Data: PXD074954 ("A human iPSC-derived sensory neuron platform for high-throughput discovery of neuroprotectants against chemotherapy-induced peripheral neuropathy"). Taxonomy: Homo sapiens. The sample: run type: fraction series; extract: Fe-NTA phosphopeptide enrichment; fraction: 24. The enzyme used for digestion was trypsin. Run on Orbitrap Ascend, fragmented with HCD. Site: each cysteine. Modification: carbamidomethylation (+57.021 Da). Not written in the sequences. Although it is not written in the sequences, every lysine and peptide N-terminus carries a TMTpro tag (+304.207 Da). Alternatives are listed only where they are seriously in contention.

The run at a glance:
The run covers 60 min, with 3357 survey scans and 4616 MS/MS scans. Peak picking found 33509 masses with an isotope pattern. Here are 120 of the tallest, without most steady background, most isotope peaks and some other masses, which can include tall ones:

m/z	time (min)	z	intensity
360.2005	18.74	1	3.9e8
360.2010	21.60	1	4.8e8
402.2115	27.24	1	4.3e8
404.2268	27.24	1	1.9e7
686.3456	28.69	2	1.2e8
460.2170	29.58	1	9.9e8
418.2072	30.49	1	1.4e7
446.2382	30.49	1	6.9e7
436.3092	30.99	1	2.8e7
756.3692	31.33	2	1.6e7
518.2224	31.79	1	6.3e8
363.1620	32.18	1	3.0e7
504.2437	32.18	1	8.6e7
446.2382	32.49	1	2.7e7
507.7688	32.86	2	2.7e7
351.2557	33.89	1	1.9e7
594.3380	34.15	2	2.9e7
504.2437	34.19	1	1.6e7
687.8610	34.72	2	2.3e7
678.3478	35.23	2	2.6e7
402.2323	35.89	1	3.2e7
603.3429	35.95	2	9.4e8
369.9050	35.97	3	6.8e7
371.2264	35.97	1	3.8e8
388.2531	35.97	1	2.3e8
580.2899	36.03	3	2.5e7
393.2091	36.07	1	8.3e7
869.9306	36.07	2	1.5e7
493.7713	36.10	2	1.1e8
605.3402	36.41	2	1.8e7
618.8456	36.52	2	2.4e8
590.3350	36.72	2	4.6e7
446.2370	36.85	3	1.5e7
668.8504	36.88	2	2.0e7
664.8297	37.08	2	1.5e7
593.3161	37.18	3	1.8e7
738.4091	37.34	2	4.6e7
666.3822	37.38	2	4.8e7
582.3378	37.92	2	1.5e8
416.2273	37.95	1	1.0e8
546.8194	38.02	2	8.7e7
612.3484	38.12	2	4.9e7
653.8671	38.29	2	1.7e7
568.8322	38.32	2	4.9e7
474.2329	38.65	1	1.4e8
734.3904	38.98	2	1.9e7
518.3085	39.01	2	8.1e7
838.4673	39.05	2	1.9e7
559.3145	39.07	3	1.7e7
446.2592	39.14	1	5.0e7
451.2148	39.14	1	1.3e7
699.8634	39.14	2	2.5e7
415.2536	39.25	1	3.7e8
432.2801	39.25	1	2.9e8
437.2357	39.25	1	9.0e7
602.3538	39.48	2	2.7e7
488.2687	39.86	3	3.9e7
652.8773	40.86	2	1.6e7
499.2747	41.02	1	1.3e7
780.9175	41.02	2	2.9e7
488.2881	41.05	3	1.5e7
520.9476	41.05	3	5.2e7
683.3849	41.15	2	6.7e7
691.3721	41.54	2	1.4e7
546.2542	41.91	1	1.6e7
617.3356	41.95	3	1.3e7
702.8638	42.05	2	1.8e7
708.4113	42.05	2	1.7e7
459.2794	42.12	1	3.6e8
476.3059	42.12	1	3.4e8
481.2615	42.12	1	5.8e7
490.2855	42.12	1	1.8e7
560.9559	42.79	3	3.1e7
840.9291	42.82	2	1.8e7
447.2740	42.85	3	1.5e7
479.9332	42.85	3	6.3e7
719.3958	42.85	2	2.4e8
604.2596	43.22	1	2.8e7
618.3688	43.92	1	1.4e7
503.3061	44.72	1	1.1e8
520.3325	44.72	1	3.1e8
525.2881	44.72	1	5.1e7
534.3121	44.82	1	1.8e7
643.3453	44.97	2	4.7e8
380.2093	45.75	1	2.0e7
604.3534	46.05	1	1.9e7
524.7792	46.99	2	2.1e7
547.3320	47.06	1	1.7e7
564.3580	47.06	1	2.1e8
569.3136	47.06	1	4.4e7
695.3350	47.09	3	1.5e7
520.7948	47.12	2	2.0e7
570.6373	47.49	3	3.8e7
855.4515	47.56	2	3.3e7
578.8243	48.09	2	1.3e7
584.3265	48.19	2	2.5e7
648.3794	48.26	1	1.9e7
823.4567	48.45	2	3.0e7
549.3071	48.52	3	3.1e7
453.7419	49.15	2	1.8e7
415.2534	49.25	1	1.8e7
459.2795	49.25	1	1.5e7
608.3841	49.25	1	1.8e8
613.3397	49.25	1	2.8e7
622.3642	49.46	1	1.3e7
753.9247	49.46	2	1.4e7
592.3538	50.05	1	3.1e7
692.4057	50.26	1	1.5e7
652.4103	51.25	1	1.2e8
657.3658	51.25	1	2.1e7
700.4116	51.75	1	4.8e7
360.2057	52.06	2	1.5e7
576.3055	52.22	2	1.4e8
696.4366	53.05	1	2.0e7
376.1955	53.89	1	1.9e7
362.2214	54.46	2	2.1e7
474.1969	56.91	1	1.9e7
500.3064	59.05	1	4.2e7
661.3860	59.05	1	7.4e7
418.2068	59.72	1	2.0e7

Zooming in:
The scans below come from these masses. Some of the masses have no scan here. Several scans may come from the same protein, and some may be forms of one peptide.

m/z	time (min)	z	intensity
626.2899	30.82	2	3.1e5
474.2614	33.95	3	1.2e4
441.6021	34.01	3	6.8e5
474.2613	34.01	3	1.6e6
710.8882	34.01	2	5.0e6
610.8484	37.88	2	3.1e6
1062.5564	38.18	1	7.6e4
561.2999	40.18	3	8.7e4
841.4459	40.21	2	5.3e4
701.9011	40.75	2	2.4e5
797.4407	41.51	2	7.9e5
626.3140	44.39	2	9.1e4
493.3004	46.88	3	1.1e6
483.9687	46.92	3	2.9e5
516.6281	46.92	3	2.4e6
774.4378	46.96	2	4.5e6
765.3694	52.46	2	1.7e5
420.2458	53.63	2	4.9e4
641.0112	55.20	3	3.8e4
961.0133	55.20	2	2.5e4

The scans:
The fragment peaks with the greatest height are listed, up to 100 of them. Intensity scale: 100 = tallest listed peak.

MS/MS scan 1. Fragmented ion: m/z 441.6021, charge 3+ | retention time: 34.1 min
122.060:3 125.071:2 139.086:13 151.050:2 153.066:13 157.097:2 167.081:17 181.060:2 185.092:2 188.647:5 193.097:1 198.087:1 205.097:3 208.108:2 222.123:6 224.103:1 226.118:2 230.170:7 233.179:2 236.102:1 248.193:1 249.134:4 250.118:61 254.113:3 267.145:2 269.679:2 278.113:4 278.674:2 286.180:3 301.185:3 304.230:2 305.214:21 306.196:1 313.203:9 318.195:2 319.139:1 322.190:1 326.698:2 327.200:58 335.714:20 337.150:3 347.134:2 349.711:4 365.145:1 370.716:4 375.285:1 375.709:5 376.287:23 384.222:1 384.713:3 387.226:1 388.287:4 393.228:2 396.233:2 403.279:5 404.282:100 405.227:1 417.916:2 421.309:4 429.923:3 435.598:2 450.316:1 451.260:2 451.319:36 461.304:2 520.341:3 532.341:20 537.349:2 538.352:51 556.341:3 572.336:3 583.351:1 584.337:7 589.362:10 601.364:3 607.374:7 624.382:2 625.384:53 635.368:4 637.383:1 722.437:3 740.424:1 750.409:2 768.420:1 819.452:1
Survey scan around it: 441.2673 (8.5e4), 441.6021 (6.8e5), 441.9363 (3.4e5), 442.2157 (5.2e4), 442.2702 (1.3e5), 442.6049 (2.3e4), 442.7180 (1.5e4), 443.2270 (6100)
What it could be:
1. VQS(-18.01)PSSK [0.90]
Source protein: Mitoguardin 2 (MIGA2, Q7L4E1)
Peak annotations: 139.086 [S(-18.01)P-CO internal] | 157.097 [PS-CO internal] | 167.081 [S(-18.01)P internal] | 185.092 [PS internal] | 198.087 [QS(-18.01) internal] | 236.102 [S(-18.01)PS-H2O internal] | 254.113 [S(-18.01)PS internal] | 269.679 [y2^2+] | 305.214 [whole tag] | 376.287 [a1] | 387.226 [y5-H2O^2+] | 396.233 [y5^2+] | 404.282 [b1] | 435.598 [parent-H2O^3+] | 451.260 [y6-H2O^2+] | 451.319 [y1] | 520.341 [y2-H2O] | 532.341 [b2] | 538.352 [y2] | 583.351 [b3-H2O] | 584.337 [b3-NH3] | 601.364 [b3] | 607.374 [y3-H2O] | 625.384 [y3] | 722.437 [y4] | 768.420 [b5-NH3]

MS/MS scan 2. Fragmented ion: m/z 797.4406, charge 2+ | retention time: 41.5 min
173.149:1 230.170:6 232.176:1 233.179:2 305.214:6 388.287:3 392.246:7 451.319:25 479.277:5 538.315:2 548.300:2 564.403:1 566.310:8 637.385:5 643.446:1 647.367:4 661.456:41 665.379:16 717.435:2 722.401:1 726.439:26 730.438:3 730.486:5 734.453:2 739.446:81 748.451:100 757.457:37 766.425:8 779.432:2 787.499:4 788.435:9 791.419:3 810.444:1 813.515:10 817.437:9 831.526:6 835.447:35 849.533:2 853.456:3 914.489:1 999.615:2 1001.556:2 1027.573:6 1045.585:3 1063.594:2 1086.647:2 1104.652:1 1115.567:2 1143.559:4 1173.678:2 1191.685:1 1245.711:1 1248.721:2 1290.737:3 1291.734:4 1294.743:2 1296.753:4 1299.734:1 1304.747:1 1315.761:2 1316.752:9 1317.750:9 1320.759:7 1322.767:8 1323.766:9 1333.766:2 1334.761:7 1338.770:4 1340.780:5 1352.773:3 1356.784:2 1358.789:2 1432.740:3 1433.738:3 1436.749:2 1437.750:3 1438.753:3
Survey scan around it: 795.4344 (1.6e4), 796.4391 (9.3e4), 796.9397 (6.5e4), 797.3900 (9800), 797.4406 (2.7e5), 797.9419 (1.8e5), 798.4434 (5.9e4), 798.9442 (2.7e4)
What it could be:
1. SSSVTS(+79.97)PIK [0.99]
Source protein: Cyclin-T2 (CCNT2, O60583)
Peak annotations: 305.214 [whole tag] | 392.246 [b1] | 451.319 [y1] | 479.277 [b2] | 538.315 [a3] | 548.300 [b3-H2O] | 564.403 [y2] | 566.310 [b3] | 637.385 [a4] | 643.446 [y3-H2O] | 647.367 [b4-H2O] | 661.456 [y3] | 665.379 [b4] | 748.451 [parent-H3PO4^2+] | 766.425 [b5] | 788.435 [parent-H2O^2+] | 810.444 [y4-H2O] | 831.526 [y5-H3PO4] | 835.447 [b6-H3PO4] | 1045.585 [b8-H3PO4] | 1104.652 [y8-H3PO4] | 1115.567 [a8] | 1143.559 [b8]

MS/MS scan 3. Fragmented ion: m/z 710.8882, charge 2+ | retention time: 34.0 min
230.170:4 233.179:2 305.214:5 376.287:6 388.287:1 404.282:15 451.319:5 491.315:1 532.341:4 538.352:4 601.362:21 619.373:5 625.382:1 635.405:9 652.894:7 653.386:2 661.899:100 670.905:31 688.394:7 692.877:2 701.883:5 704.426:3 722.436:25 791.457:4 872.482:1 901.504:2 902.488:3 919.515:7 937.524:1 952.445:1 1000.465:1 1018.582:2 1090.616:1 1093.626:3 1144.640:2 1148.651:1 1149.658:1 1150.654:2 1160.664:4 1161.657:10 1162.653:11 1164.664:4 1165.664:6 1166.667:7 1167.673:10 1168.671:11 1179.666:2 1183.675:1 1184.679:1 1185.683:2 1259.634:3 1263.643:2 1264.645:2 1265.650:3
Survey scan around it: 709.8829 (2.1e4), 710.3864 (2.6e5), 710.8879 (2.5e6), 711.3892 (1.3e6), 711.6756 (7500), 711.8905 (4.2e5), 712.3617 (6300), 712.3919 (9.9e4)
Against scan 1, the neutral mass is about 97.98 Da heavier. Recurring here: that scan's b1, b2, y1, y2, y3 and y4.
What it could be:
1. VQS(+79.97)PSSK [0.95]
Source protein: Mitoguardin 2 (MIGA2, Q7L4E1)
Peak annotations: 305.214 [whole tag] | 376.287 [a1] | 404.282 [b1] | 451.319 [y1] | 532.341 [b2] | 538.352 [y2] | 601.362 [b3-H3PO4] | 625.382 [y3] | 661.899 [parent-H3PO4^2+] | 701.883 [parent-H2O^2+] | 704.426 [y4-H2O] | 722.436 [y4] | 791.457 [y5-H3PO4] | 872.482 [b6-H3PO4] | 919.515 [y6-H3PO4] | 952.445 [b6-H2O] | 1000.465 [y6-NH3]

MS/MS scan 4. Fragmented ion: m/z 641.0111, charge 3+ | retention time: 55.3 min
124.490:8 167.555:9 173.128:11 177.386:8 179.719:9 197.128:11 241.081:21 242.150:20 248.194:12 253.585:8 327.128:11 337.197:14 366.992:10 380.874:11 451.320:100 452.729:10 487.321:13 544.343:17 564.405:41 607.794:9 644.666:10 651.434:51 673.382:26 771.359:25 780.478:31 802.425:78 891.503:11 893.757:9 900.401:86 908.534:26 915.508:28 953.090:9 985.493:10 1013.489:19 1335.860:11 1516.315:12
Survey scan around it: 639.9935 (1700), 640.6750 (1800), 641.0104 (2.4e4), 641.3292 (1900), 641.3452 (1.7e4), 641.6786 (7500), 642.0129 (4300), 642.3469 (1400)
What it could be:
1. S(+79.97)LGEEIQESLK [0.99]
Source protein: Nestin (NES, P48681)
Peak annotations: 242.150 [IQ internal] | 451.320 [y1] | 487.321 [b2-H3PO4] | 544.343 [b3-H3PO4] | 564.405 [y2] | 651.434 [y3] | 673.382 [b4-H3PO4] | 771.359 [b4] | 780.478 [y4] | 802.425 [b5-H3PO4] | 891.503 [y5-NH3] | 900.401 [b5] | 908.534 [y5] | 915.508 [b6-H3PO4] | 985.493 [a6] | 1013.489 [b6]

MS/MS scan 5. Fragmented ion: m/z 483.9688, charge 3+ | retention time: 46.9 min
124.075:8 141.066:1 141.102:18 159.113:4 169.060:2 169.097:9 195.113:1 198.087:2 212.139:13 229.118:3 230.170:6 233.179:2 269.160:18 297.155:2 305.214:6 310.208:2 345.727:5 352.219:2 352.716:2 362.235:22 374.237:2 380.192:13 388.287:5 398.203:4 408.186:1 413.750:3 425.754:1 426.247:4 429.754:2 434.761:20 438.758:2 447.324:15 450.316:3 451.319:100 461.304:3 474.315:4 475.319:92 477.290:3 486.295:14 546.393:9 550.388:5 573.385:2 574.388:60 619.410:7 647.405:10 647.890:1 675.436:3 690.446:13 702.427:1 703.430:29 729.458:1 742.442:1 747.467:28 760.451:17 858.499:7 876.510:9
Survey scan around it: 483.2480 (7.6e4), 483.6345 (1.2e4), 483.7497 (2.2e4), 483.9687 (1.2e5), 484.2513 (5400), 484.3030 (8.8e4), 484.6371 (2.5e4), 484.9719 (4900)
What it could be:
1. GLVEGAS(-18.01)VK [0.90]
Source protein: Nestin (NES, P48681)
Peak annotations: 141.066 [AS(-18.01) internal] | 141.102 [S(-18.01)V-CO internal] | 169.097 [S(-18.01)V internal] | 198.087 [GAS(-18.01) internal] | 229.118 [VE internal] | 297.155 [GAS(-18.01)V internal] | 305.214 [whole tag] | 310.208 [y3^2+] | 345.727 [y4^2+] | 362.235 [b1] | 374.237 [y5^2+] | 429.754 [y6-H2O^2+] | 438.758 [y6^2+] | 447.324 [a2] | 451.319 [y1] | 475.319 [b2] | 546.393 [a3] | 550.388 [y2] | 574.388 [b3] | 619.410 [y3] | 675.436 [a4] | 690.446 [y4] | 703.430 [b4] | 729.458 [y5-H2O] | 742.442 [b5-H2O] | 747.467 [y5] | 760.451 [b5] | 858.499 [y6-H2O] | 876.510 [y6]

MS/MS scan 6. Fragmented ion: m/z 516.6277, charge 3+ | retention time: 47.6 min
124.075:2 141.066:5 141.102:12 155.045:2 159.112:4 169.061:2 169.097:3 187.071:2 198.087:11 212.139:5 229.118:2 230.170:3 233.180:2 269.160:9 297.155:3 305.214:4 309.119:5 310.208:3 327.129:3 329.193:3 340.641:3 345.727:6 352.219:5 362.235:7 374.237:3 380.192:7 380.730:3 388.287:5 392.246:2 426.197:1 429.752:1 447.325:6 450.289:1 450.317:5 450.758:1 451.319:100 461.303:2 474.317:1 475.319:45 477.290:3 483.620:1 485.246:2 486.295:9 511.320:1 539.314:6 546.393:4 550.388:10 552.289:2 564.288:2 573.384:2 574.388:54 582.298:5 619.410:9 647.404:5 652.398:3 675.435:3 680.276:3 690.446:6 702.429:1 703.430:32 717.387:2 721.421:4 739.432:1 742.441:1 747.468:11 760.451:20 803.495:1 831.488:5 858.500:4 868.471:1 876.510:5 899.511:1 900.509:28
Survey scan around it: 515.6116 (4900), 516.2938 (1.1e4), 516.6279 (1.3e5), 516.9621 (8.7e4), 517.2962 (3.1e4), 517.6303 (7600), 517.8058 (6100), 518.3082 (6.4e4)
Against scan 5, the neutral mass is about 97.98 Da heavier. The peaks in common include scan 5's b1, b2, b3, b4, b5, y1 and y2. Moved by the same mass: scan 5's y3 to 717.387.
What it could be:
1. GLVEGAS(+79.97)VK [0.99]
Source protein: Nestin (NES, P48681)
Peak annotations: 169.061 [EG-H2O internal] | 187.071 [EG internal] | 229.118 [VE internal] | 305.214 [whole tag] | 310.208 [y3-H3PO4^2+] | 345.727 [y4-H3PO4^2+] | 362.235 [b1] | 374.237 [y5-H3PO4^2+] | 447.325 [a2] | 451.319 [y1] | 475.319 [b2] | 546.393 [a3] | 550.388 [y2] | 574.388 [b3] | 619.410 [y3-H3PO4] | 675.435 [a4] | 690.446 [y4-H3PO4] | 703.430 [b4] | 717.387 [y3] | 742.441 [b5-H2O] | 747.468 [y5-H3PO4] | 760.451 [b5] | 803.495 [a6] | 831.488 [b6] | 876.510 [y6-H3PO4] | 900.509 [b7-H3PO4]

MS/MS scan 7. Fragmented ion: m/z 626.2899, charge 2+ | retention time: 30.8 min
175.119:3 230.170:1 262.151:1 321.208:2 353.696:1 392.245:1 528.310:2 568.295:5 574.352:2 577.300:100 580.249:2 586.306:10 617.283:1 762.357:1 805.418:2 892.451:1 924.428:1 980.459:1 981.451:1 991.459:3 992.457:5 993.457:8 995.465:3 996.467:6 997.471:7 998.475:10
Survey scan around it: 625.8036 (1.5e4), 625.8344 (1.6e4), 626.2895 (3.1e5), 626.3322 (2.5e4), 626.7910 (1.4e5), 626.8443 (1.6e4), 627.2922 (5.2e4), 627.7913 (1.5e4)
What it could be:
1. SLS(+79.97)CASSR [0.95]
Source protein: Dystrobrevin alpha (DTNA, Q9Y4J8)
Peak annotations: 175.119 [y1] | 262.151 [y2] | 392.245 [b1] | 574.352 [b3-H3PO4] | 577.300 [parent-H3PO4^2+] | 580.249 [y5] | 617.283 [parent-H2O^2+] | 762.357 [y7-H3PO4] | 805.418 [b5-H3PO4] | 892.451 [b6-H3PO4]

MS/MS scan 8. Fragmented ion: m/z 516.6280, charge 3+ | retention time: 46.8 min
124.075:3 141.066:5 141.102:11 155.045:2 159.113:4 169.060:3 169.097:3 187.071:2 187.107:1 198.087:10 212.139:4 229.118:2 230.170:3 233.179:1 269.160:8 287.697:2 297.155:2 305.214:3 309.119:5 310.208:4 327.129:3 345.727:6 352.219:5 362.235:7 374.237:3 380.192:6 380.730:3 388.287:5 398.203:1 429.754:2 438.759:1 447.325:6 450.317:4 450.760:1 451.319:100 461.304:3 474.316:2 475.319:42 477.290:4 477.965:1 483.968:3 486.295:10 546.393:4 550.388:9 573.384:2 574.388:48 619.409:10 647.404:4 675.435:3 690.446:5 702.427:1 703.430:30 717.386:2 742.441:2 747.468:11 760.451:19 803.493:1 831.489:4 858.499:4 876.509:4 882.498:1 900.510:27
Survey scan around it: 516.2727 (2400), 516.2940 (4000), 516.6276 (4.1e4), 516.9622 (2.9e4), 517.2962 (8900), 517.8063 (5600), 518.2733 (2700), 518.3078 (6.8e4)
The same precursor as scan 6. The peaks in common include scan 6's b2, b3, b4, b5, b6, y1, y2 and y3.
What it could be:
1. GLVEGAS(+79.97)VK [0.99]
Source protein: Nestin (NES, P48681)
Peak annotations: 169.060 [EG-H2O internal] | 187.071 [EG internal] | 229.118 [VE internal] | 305.214 [whole tag] | 310.208 [y3-H3PO4^2+] | 345.727 [y4-H3PO4^2+] | 362.235 [b1] | 374.237 [y5-H3PO4^2+] | 438.759 [y6-H3PO4^2+] | 447.325 [a2] | 451.319 [y1] | 475.319 [b2] | 483.968 [parent-H3PO4^3+] | 546.393 [a3] | 550.388 [y2] | 574.388 [b3] | 619.409 [y3-H3PO4] | 675.435 [a4] | 690.446 [y4-H3PO4] | 703.430 [b4] | 717.386 [y3] | 742.441 [b5-H2O] | 747.468 [y5-H3PO4] | 760.451 [b5] | 803.493 [a6] | 831.489 [b6] | 876.509 [y6-H3PO4] | 900.510 [b7-H3PO4]

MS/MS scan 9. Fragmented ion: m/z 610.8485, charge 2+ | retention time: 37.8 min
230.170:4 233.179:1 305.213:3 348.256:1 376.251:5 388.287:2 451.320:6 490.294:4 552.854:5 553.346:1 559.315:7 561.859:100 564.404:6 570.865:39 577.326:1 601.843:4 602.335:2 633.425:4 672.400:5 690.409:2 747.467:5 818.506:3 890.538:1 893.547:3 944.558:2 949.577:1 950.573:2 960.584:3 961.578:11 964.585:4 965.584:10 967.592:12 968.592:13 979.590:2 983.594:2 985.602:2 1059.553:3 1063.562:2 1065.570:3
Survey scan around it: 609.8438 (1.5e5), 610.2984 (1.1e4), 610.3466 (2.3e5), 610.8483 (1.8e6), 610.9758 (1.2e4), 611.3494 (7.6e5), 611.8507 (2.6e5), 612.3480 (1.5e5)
What it could be: no reliable match

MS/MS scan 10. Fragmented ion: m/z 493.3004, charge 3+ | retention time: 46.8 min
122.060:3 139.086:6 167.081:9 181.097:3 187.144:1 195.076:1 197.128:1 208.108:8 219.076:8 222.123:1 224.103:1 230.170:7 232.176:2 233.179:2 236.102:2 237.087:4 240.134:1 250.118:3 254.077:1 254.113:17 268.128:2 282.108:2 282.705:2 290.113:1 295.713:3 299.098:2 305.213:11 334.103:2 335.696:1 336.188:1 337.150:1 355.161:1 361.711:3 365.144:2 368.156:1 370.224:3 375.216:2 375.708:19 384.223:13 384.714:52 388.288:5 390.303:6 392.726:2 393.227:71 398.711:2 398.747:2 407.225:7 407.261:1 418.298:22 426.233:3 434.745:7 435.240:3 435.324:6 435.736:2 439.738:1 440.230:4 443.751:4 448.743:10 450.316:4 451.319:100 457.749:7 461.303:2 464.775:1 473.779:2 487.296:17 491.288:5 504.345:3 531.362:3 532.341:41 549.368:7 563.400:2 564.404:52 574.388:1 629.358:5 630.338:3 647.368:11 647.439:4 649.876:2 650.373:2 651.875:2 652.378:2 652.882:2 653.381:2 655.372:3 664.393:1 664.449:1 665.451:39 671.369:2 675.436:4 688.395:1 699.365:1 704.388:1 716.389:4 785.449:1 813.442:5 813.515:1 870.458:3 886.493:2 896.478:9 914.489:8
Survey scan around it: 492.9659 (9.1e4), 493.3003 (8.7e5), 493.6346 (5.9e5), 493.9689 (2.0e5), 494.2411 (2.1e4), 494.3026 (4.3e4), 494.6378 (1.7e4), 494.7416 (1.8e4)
What it could be:
1. LNDS(-18.01)PTLK [0.90]
Source protein: Histone-lysine N-methyltransferase SETD2 (SETD2, Q9BYW2)
Peak annotations: 139.086 [S(-18.01)P-CO internal] | 167.081 [S(-18.01)P internal] | 250.118 [S(-18.01)PT-H2O internal] | 268.128 [S(-18.01)PT internal] | 282.108 [DS(-18.01)P internal] | 282.705 [y2^2+] | 299.098 [NDS(-18.01) internal] | 305.213 [whole tag] | 390.303 [a1] | 407.261 [y5-H2O^2+] | 418.298 [b1] | 451.319 [y1] | 464.775 [y6-H2O^2+] | 473.779 [y6^2+] | 487.296 [parent-H2O^3+] | 504.345 [a2] | 532.341 [b2] | 564.404 [y2] | 629.358 [b3-H2O] | 630.338 [b3-NH3] | 647.368 [b3] | 647.439 [y3-H2O] | 665.451 [y3] | 688.395 [a4] | 699.365 [b4-NH3] | 716.389 [b4] | 785.449 [a5] | 813.442 [b5] | 813.515 [y5-H2O] | 886.493 [a6] | 896.478 [b6-H2O] | 914.489 [b6]

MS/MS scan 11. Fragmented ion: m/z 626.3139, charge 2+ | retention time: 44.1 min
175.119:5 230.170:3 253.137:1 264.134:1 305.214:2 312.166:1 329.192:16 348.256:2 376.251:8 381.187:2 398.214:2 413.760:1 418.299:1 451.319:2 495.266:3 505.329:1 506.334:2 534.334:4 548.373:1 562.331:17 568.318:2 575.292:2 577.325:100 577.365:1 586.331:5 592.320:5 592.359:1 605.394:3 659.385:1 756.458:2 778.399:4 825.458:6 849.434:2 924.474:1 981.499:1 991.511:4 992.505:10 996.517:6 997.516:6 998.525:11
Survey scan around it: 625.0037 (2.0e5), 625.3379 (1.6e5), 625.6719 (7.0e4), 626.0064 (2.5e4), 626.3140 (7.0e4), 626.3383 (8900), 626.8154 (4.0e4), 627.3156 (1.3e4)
What it could be:
1. AWPPS(+79.97)PGR [0.99]
Source protein: Junctional cadherin 5-associated protein (JCAD, Q9P266)
Peak annotations: 175.119 [y1] | 305.214 [whole tag] | 312.166 [y3-NH3] | 329.192 [y3] | 348.256 [a1] | 376.251 [b1] | 398.214 [y4-H3PO4] | 495.266 [y5-H3PO4] | 534.334 [a2] | 562.331 [b2] | 577.325 [parent-H3PO4^2+] | 592.320 [y6-H3PO4] | 659.385 [b3] | 778.399 [y7-H3PO4] | 825.458 [b5-H3PO4]

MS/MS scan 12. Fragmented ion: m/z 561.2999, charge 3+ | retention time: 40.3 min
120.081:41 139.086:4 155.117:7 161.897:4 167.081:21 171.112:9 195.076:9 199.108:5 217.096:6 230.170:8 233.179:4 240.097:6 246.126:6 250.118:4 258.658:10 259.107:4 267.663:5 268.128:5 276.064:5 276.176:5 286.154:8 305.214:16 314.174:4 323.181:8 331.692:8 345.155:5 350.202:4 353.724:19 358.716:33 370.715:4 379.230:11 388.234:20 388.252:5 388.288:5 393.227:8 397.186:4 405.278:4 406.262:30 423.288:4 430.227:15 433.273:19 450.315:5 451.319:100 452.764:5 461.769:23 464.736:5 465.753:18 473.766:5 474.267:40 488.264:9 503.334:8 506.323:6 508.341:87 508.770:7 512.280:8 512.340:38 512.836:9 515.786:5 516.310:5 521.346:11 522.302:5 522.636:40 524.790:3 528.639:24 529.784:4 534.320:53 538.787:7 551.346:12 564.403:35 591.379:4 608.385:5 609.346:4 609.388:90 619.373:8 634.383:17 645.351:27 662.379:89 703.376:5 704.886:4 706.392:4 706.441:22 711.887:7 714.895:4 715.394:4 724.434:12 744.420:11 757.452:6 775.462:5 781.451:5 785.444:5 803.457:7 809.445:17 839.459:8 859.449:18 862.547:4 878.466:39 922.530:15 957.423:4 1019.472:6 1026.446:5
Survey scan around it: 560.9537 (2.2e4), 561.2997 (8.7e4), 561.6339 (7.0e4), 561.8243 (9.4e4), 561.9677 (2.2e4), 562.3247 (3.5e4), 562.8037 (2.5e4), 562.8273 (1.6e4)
What it could be:
1. TQQFS(+79.97)PTGK [0.98]
Source protein: Probable ubiquitin carboxyl-terminal hydrolase MINDY-4 (MINDY4, Q4G0A6)
Peak annotations: 120.081 [Imm-F] | 171.112 [PT-CO internal] | 199.108 [PT internal] | 305.214 [whole tag] | 353.724 [y4^2+] | 388.234 [y5-H3PO4^2+] | 406.262 [b1] | 451.319 [y1] | 461.769 [y6-H3PO4^2+] | 506.323 [a2] | 508.341 [y2] | 516.310 [b2-H2O] | 528.639 [parent-H3PO4^3+] | 534.320 [b2] | 591.379 [y3-H2O] | 609.388 [y3] | 634.383 [a3] | 645.351 [b3-NH3] | 662.379 [b3] | 706.441 [y4] | 775.462 [y5-H3PO4] | 781.451 [a4] | 809.445 [b4] | 878.466 [b5-H3PO4] | 922.530 [y6-H3PO4]

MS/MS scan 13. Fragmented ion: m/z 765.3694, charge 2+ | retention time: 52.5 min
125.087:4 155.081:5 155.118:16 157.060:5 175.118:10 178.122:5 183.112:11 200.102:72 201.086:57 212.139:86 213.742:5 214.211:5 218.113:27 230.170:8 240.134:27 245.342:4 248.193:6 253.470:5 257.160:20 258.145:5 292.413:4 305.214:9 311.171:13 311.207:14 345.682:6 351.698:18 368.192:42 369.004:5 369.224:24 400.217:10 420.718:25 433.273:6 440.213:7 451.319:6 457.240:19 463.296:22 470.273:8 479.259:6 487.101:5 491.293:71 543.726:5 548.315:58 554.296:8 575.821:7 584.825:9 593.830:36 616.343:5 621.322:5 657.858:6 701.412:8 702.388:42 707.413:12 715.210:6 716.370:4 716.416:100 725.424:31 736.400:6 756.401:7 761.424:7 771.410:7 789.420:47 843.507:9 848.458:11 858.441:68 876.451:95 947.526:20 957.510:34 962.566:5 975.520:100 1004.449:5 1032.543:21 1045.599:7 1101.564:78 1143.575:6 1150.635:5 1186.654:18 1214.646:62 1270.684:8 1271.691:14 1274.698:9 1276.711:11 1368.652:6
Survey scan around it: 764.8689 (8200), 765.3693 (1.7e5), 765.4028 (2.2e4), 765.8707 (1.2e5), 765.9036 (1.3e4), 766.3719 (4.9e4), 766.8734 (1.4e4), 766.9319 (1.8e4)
What it could be:
1. WGPGSSVGS(+79.97)LQA [0.99]
Source protein: Nestin (NES, P48681)
Peak annotations: 155.081 [GP internal] | 200.102 [y2-H2O] | 201.086 [y2-NH3] | 218.113 [y2] | 305.214 [whole tag] | 400.217 [y4-H3PO4] | 457.240 [y5-H3PO4] | 463.296 [a1] | 491.293 [b1] | 548.315 [b2] | 702.388 [b4] | 761.424 [a5] | 771.410 [b5-H2O] | 789.420 [b5] | 848.458 [a6] | 858.441 [b6-H2O] | 876.451 [b6] | 947.526 [a7] | 957.510 [b7-H2O] | 975.520 [b7] | 1032.543 [b8] | 1101.564 [b9-H3PO4] | 1214.646 [b10-H3PO4]

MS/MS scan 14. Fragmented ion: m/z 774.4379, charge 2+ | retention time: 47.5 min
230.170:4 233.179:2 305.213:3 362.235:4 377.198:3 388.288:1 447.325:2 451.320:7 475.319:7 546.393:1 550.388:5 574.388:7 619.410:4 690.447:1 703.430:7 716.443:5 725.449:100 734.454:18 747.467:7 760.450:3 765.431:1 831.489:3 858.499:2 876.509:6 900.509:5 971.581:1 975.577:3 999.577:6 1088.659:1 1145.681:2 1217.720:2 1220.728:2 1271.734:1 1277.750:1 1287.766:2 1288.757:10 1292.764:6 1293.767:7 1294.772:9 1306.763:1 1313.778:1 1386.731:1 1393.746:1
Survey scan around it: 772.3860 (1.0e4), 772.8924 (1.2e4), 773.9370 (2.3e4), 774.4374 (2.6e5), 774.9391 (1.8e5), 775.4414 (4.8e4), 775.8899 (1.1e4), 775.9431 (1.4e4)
Same neutral mass as scan 6, in a different charge state and at about the same time. Recurring here: scan 6's b1, b2, b3, b4, b5, b6, y1 and y2.
What it could be:
1. GLVEGAS(+79.97)VK [0.99]
Source protein: Nestin (NES, P48681)
Peak annotations: 305.213 [whole tag] | 362.235 [b1] | 447.325 [a2] | 451.320 [y1] | 475.319 [b2] | 546.393 [a3] | 550.388 [y2] | 574.388 [b3] | 619.410 [y3-H3PO4] | 690.447 [y4-H3PO4] | 703.430 [b4] | 725.449 [parent-H3PO4^2+] | 747.467 [y5-H3PO4] | 760.450 [b5] | 765.431 [parent-H2O^2+] | 831.489 [b6] | 876.509 [y6-H3PO4] | 900.509 [b7-H3PO4] | 975.577 [y7-H3PO4] | 999.577 [b8-H3PO4] | 1088.659 [y8-H3PO4]

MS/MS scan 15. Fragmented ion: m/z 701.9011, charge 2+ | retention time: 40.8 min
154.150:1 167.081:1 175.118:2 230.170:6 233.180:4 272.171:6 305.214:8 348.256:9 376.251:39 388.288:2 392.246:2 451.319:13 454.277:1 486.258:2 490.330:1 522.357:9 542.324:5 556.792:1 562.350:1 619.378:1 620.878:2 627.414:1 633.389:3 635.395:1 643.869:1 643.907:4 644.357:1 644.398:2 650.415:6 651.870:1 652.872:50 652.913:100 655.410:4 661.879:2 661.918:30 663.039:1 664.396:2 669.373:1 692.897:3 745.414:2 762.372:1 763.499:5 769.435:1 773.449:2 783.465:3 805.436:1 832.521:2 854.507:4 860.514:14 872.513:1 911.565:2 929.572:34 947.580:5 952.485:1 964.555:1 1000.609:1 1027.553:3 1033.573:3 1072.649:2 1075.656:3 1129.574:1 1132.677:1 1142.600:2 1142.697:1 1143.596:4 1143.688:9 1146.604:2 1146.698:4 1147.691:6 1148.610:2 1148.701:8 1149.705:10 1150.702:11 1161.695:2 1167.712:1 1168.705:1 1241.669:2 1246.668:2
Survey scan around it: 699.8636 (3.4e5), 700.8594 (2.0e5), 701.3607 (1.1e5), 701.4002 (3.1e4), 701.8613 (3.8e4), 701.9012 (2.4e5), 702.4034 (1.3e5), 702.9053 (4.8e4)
What it could be:
1. APS(+79.97)IQAK [0.50]
2. APS(+79.97)LQAK [0.50]
I/L variants: identical fragment masses.
Source protein: Protein FAM219B (FAM219B, Q5XKK7) (or a close relative)
Peak annotations (first sequence): 305.214 [whole tag] | 348.256 [a1] | 376.251 [b1] | 451.319 [y1] | 522.357 [y2] | 542.324 [b3-H3PO4] | 633.389 [y3-NH3] | 650.415 [y3] | 652.913 [parent-H3PO4^2+] | 655.410 [b4-H3PO4] | 692.897 [parent-H2O^2+] | 763.499 [y4] | 783.465 [b5-H3PO4] | 832.521 [y5-H3PO4] | 854.507 [b6-H3PO4] | 929.572 [y6-H3PO4] | 952.485 [b6] | 1027.553 [y6]

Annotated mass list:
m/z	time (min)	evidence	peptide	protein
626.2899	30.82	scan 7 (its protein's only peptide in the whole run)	SLS(+79.97)CASSR	DTNA (rests on one peptide)
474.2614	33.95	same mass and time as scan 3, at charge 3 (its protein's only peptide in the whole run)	VQS(+79.97)PSSK	MIGA2 (rests on one peptide)
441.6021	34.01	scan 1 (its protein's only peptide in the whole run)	VQS(-18.01)PSSK	MIGA2 (rests on one peptide)
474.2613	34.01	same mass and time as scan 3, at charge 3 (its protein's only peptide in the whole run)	VQS(+79.97)PSSK	MIGA2 (rests on one peptide)
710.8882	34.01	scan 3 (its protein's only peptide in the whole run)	VQS(+79.97)PSSK	MIGA2 (rests on one peptide)
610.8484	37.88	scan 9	unassigned	-
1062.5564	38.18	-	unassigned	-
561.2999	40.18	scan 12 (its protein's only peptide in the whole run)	TQQFS(+79.97)PTGK	MINDY4 (rests on one peptide)
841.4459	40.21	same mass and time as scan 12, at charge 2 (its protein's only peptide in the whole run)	TQQFS(+79.97)PTGK	MINDY4 (rests on one peptide)
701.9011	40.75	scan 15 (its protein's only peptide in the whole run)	APS(+79.97)IQAK (I or L uncertain)	FAM219B (or a close relative) (rests on one peptide)
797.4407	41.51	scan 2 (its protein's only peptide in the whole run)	SSSVTS(+79.97)PIK	CCNT2 (rests on one peptide)
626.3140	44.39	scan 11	AWPPS(+79.97)PGR	JCAD
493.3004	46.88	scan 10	LNDS(-18.01)PTLK	SETD2
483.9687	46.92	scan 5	GLVEGAS(-18.01)VK	NES
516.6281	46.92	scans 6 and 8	GLVEGAS(+79.97)VK	NES
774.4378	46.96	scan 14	GLVEGAS(+79.97)VK	NES
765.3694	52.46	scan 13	WGPGSSVGS(+79.97)LQA	NES
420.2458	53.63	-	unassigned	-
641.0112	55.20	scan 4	S(+79.97)LGEEIQESLK	NES
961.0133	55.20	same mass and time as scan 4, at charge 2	S(+79.97)LGEEIQESLK	NES

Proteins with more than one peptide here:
- Scans 4, 5, 6, 8, 13 and 14: 3 peptides of Nestin (NES, P48681). These scans cover residues 548-558, 1024-1032 and 1437-1448 of its 1621 residues.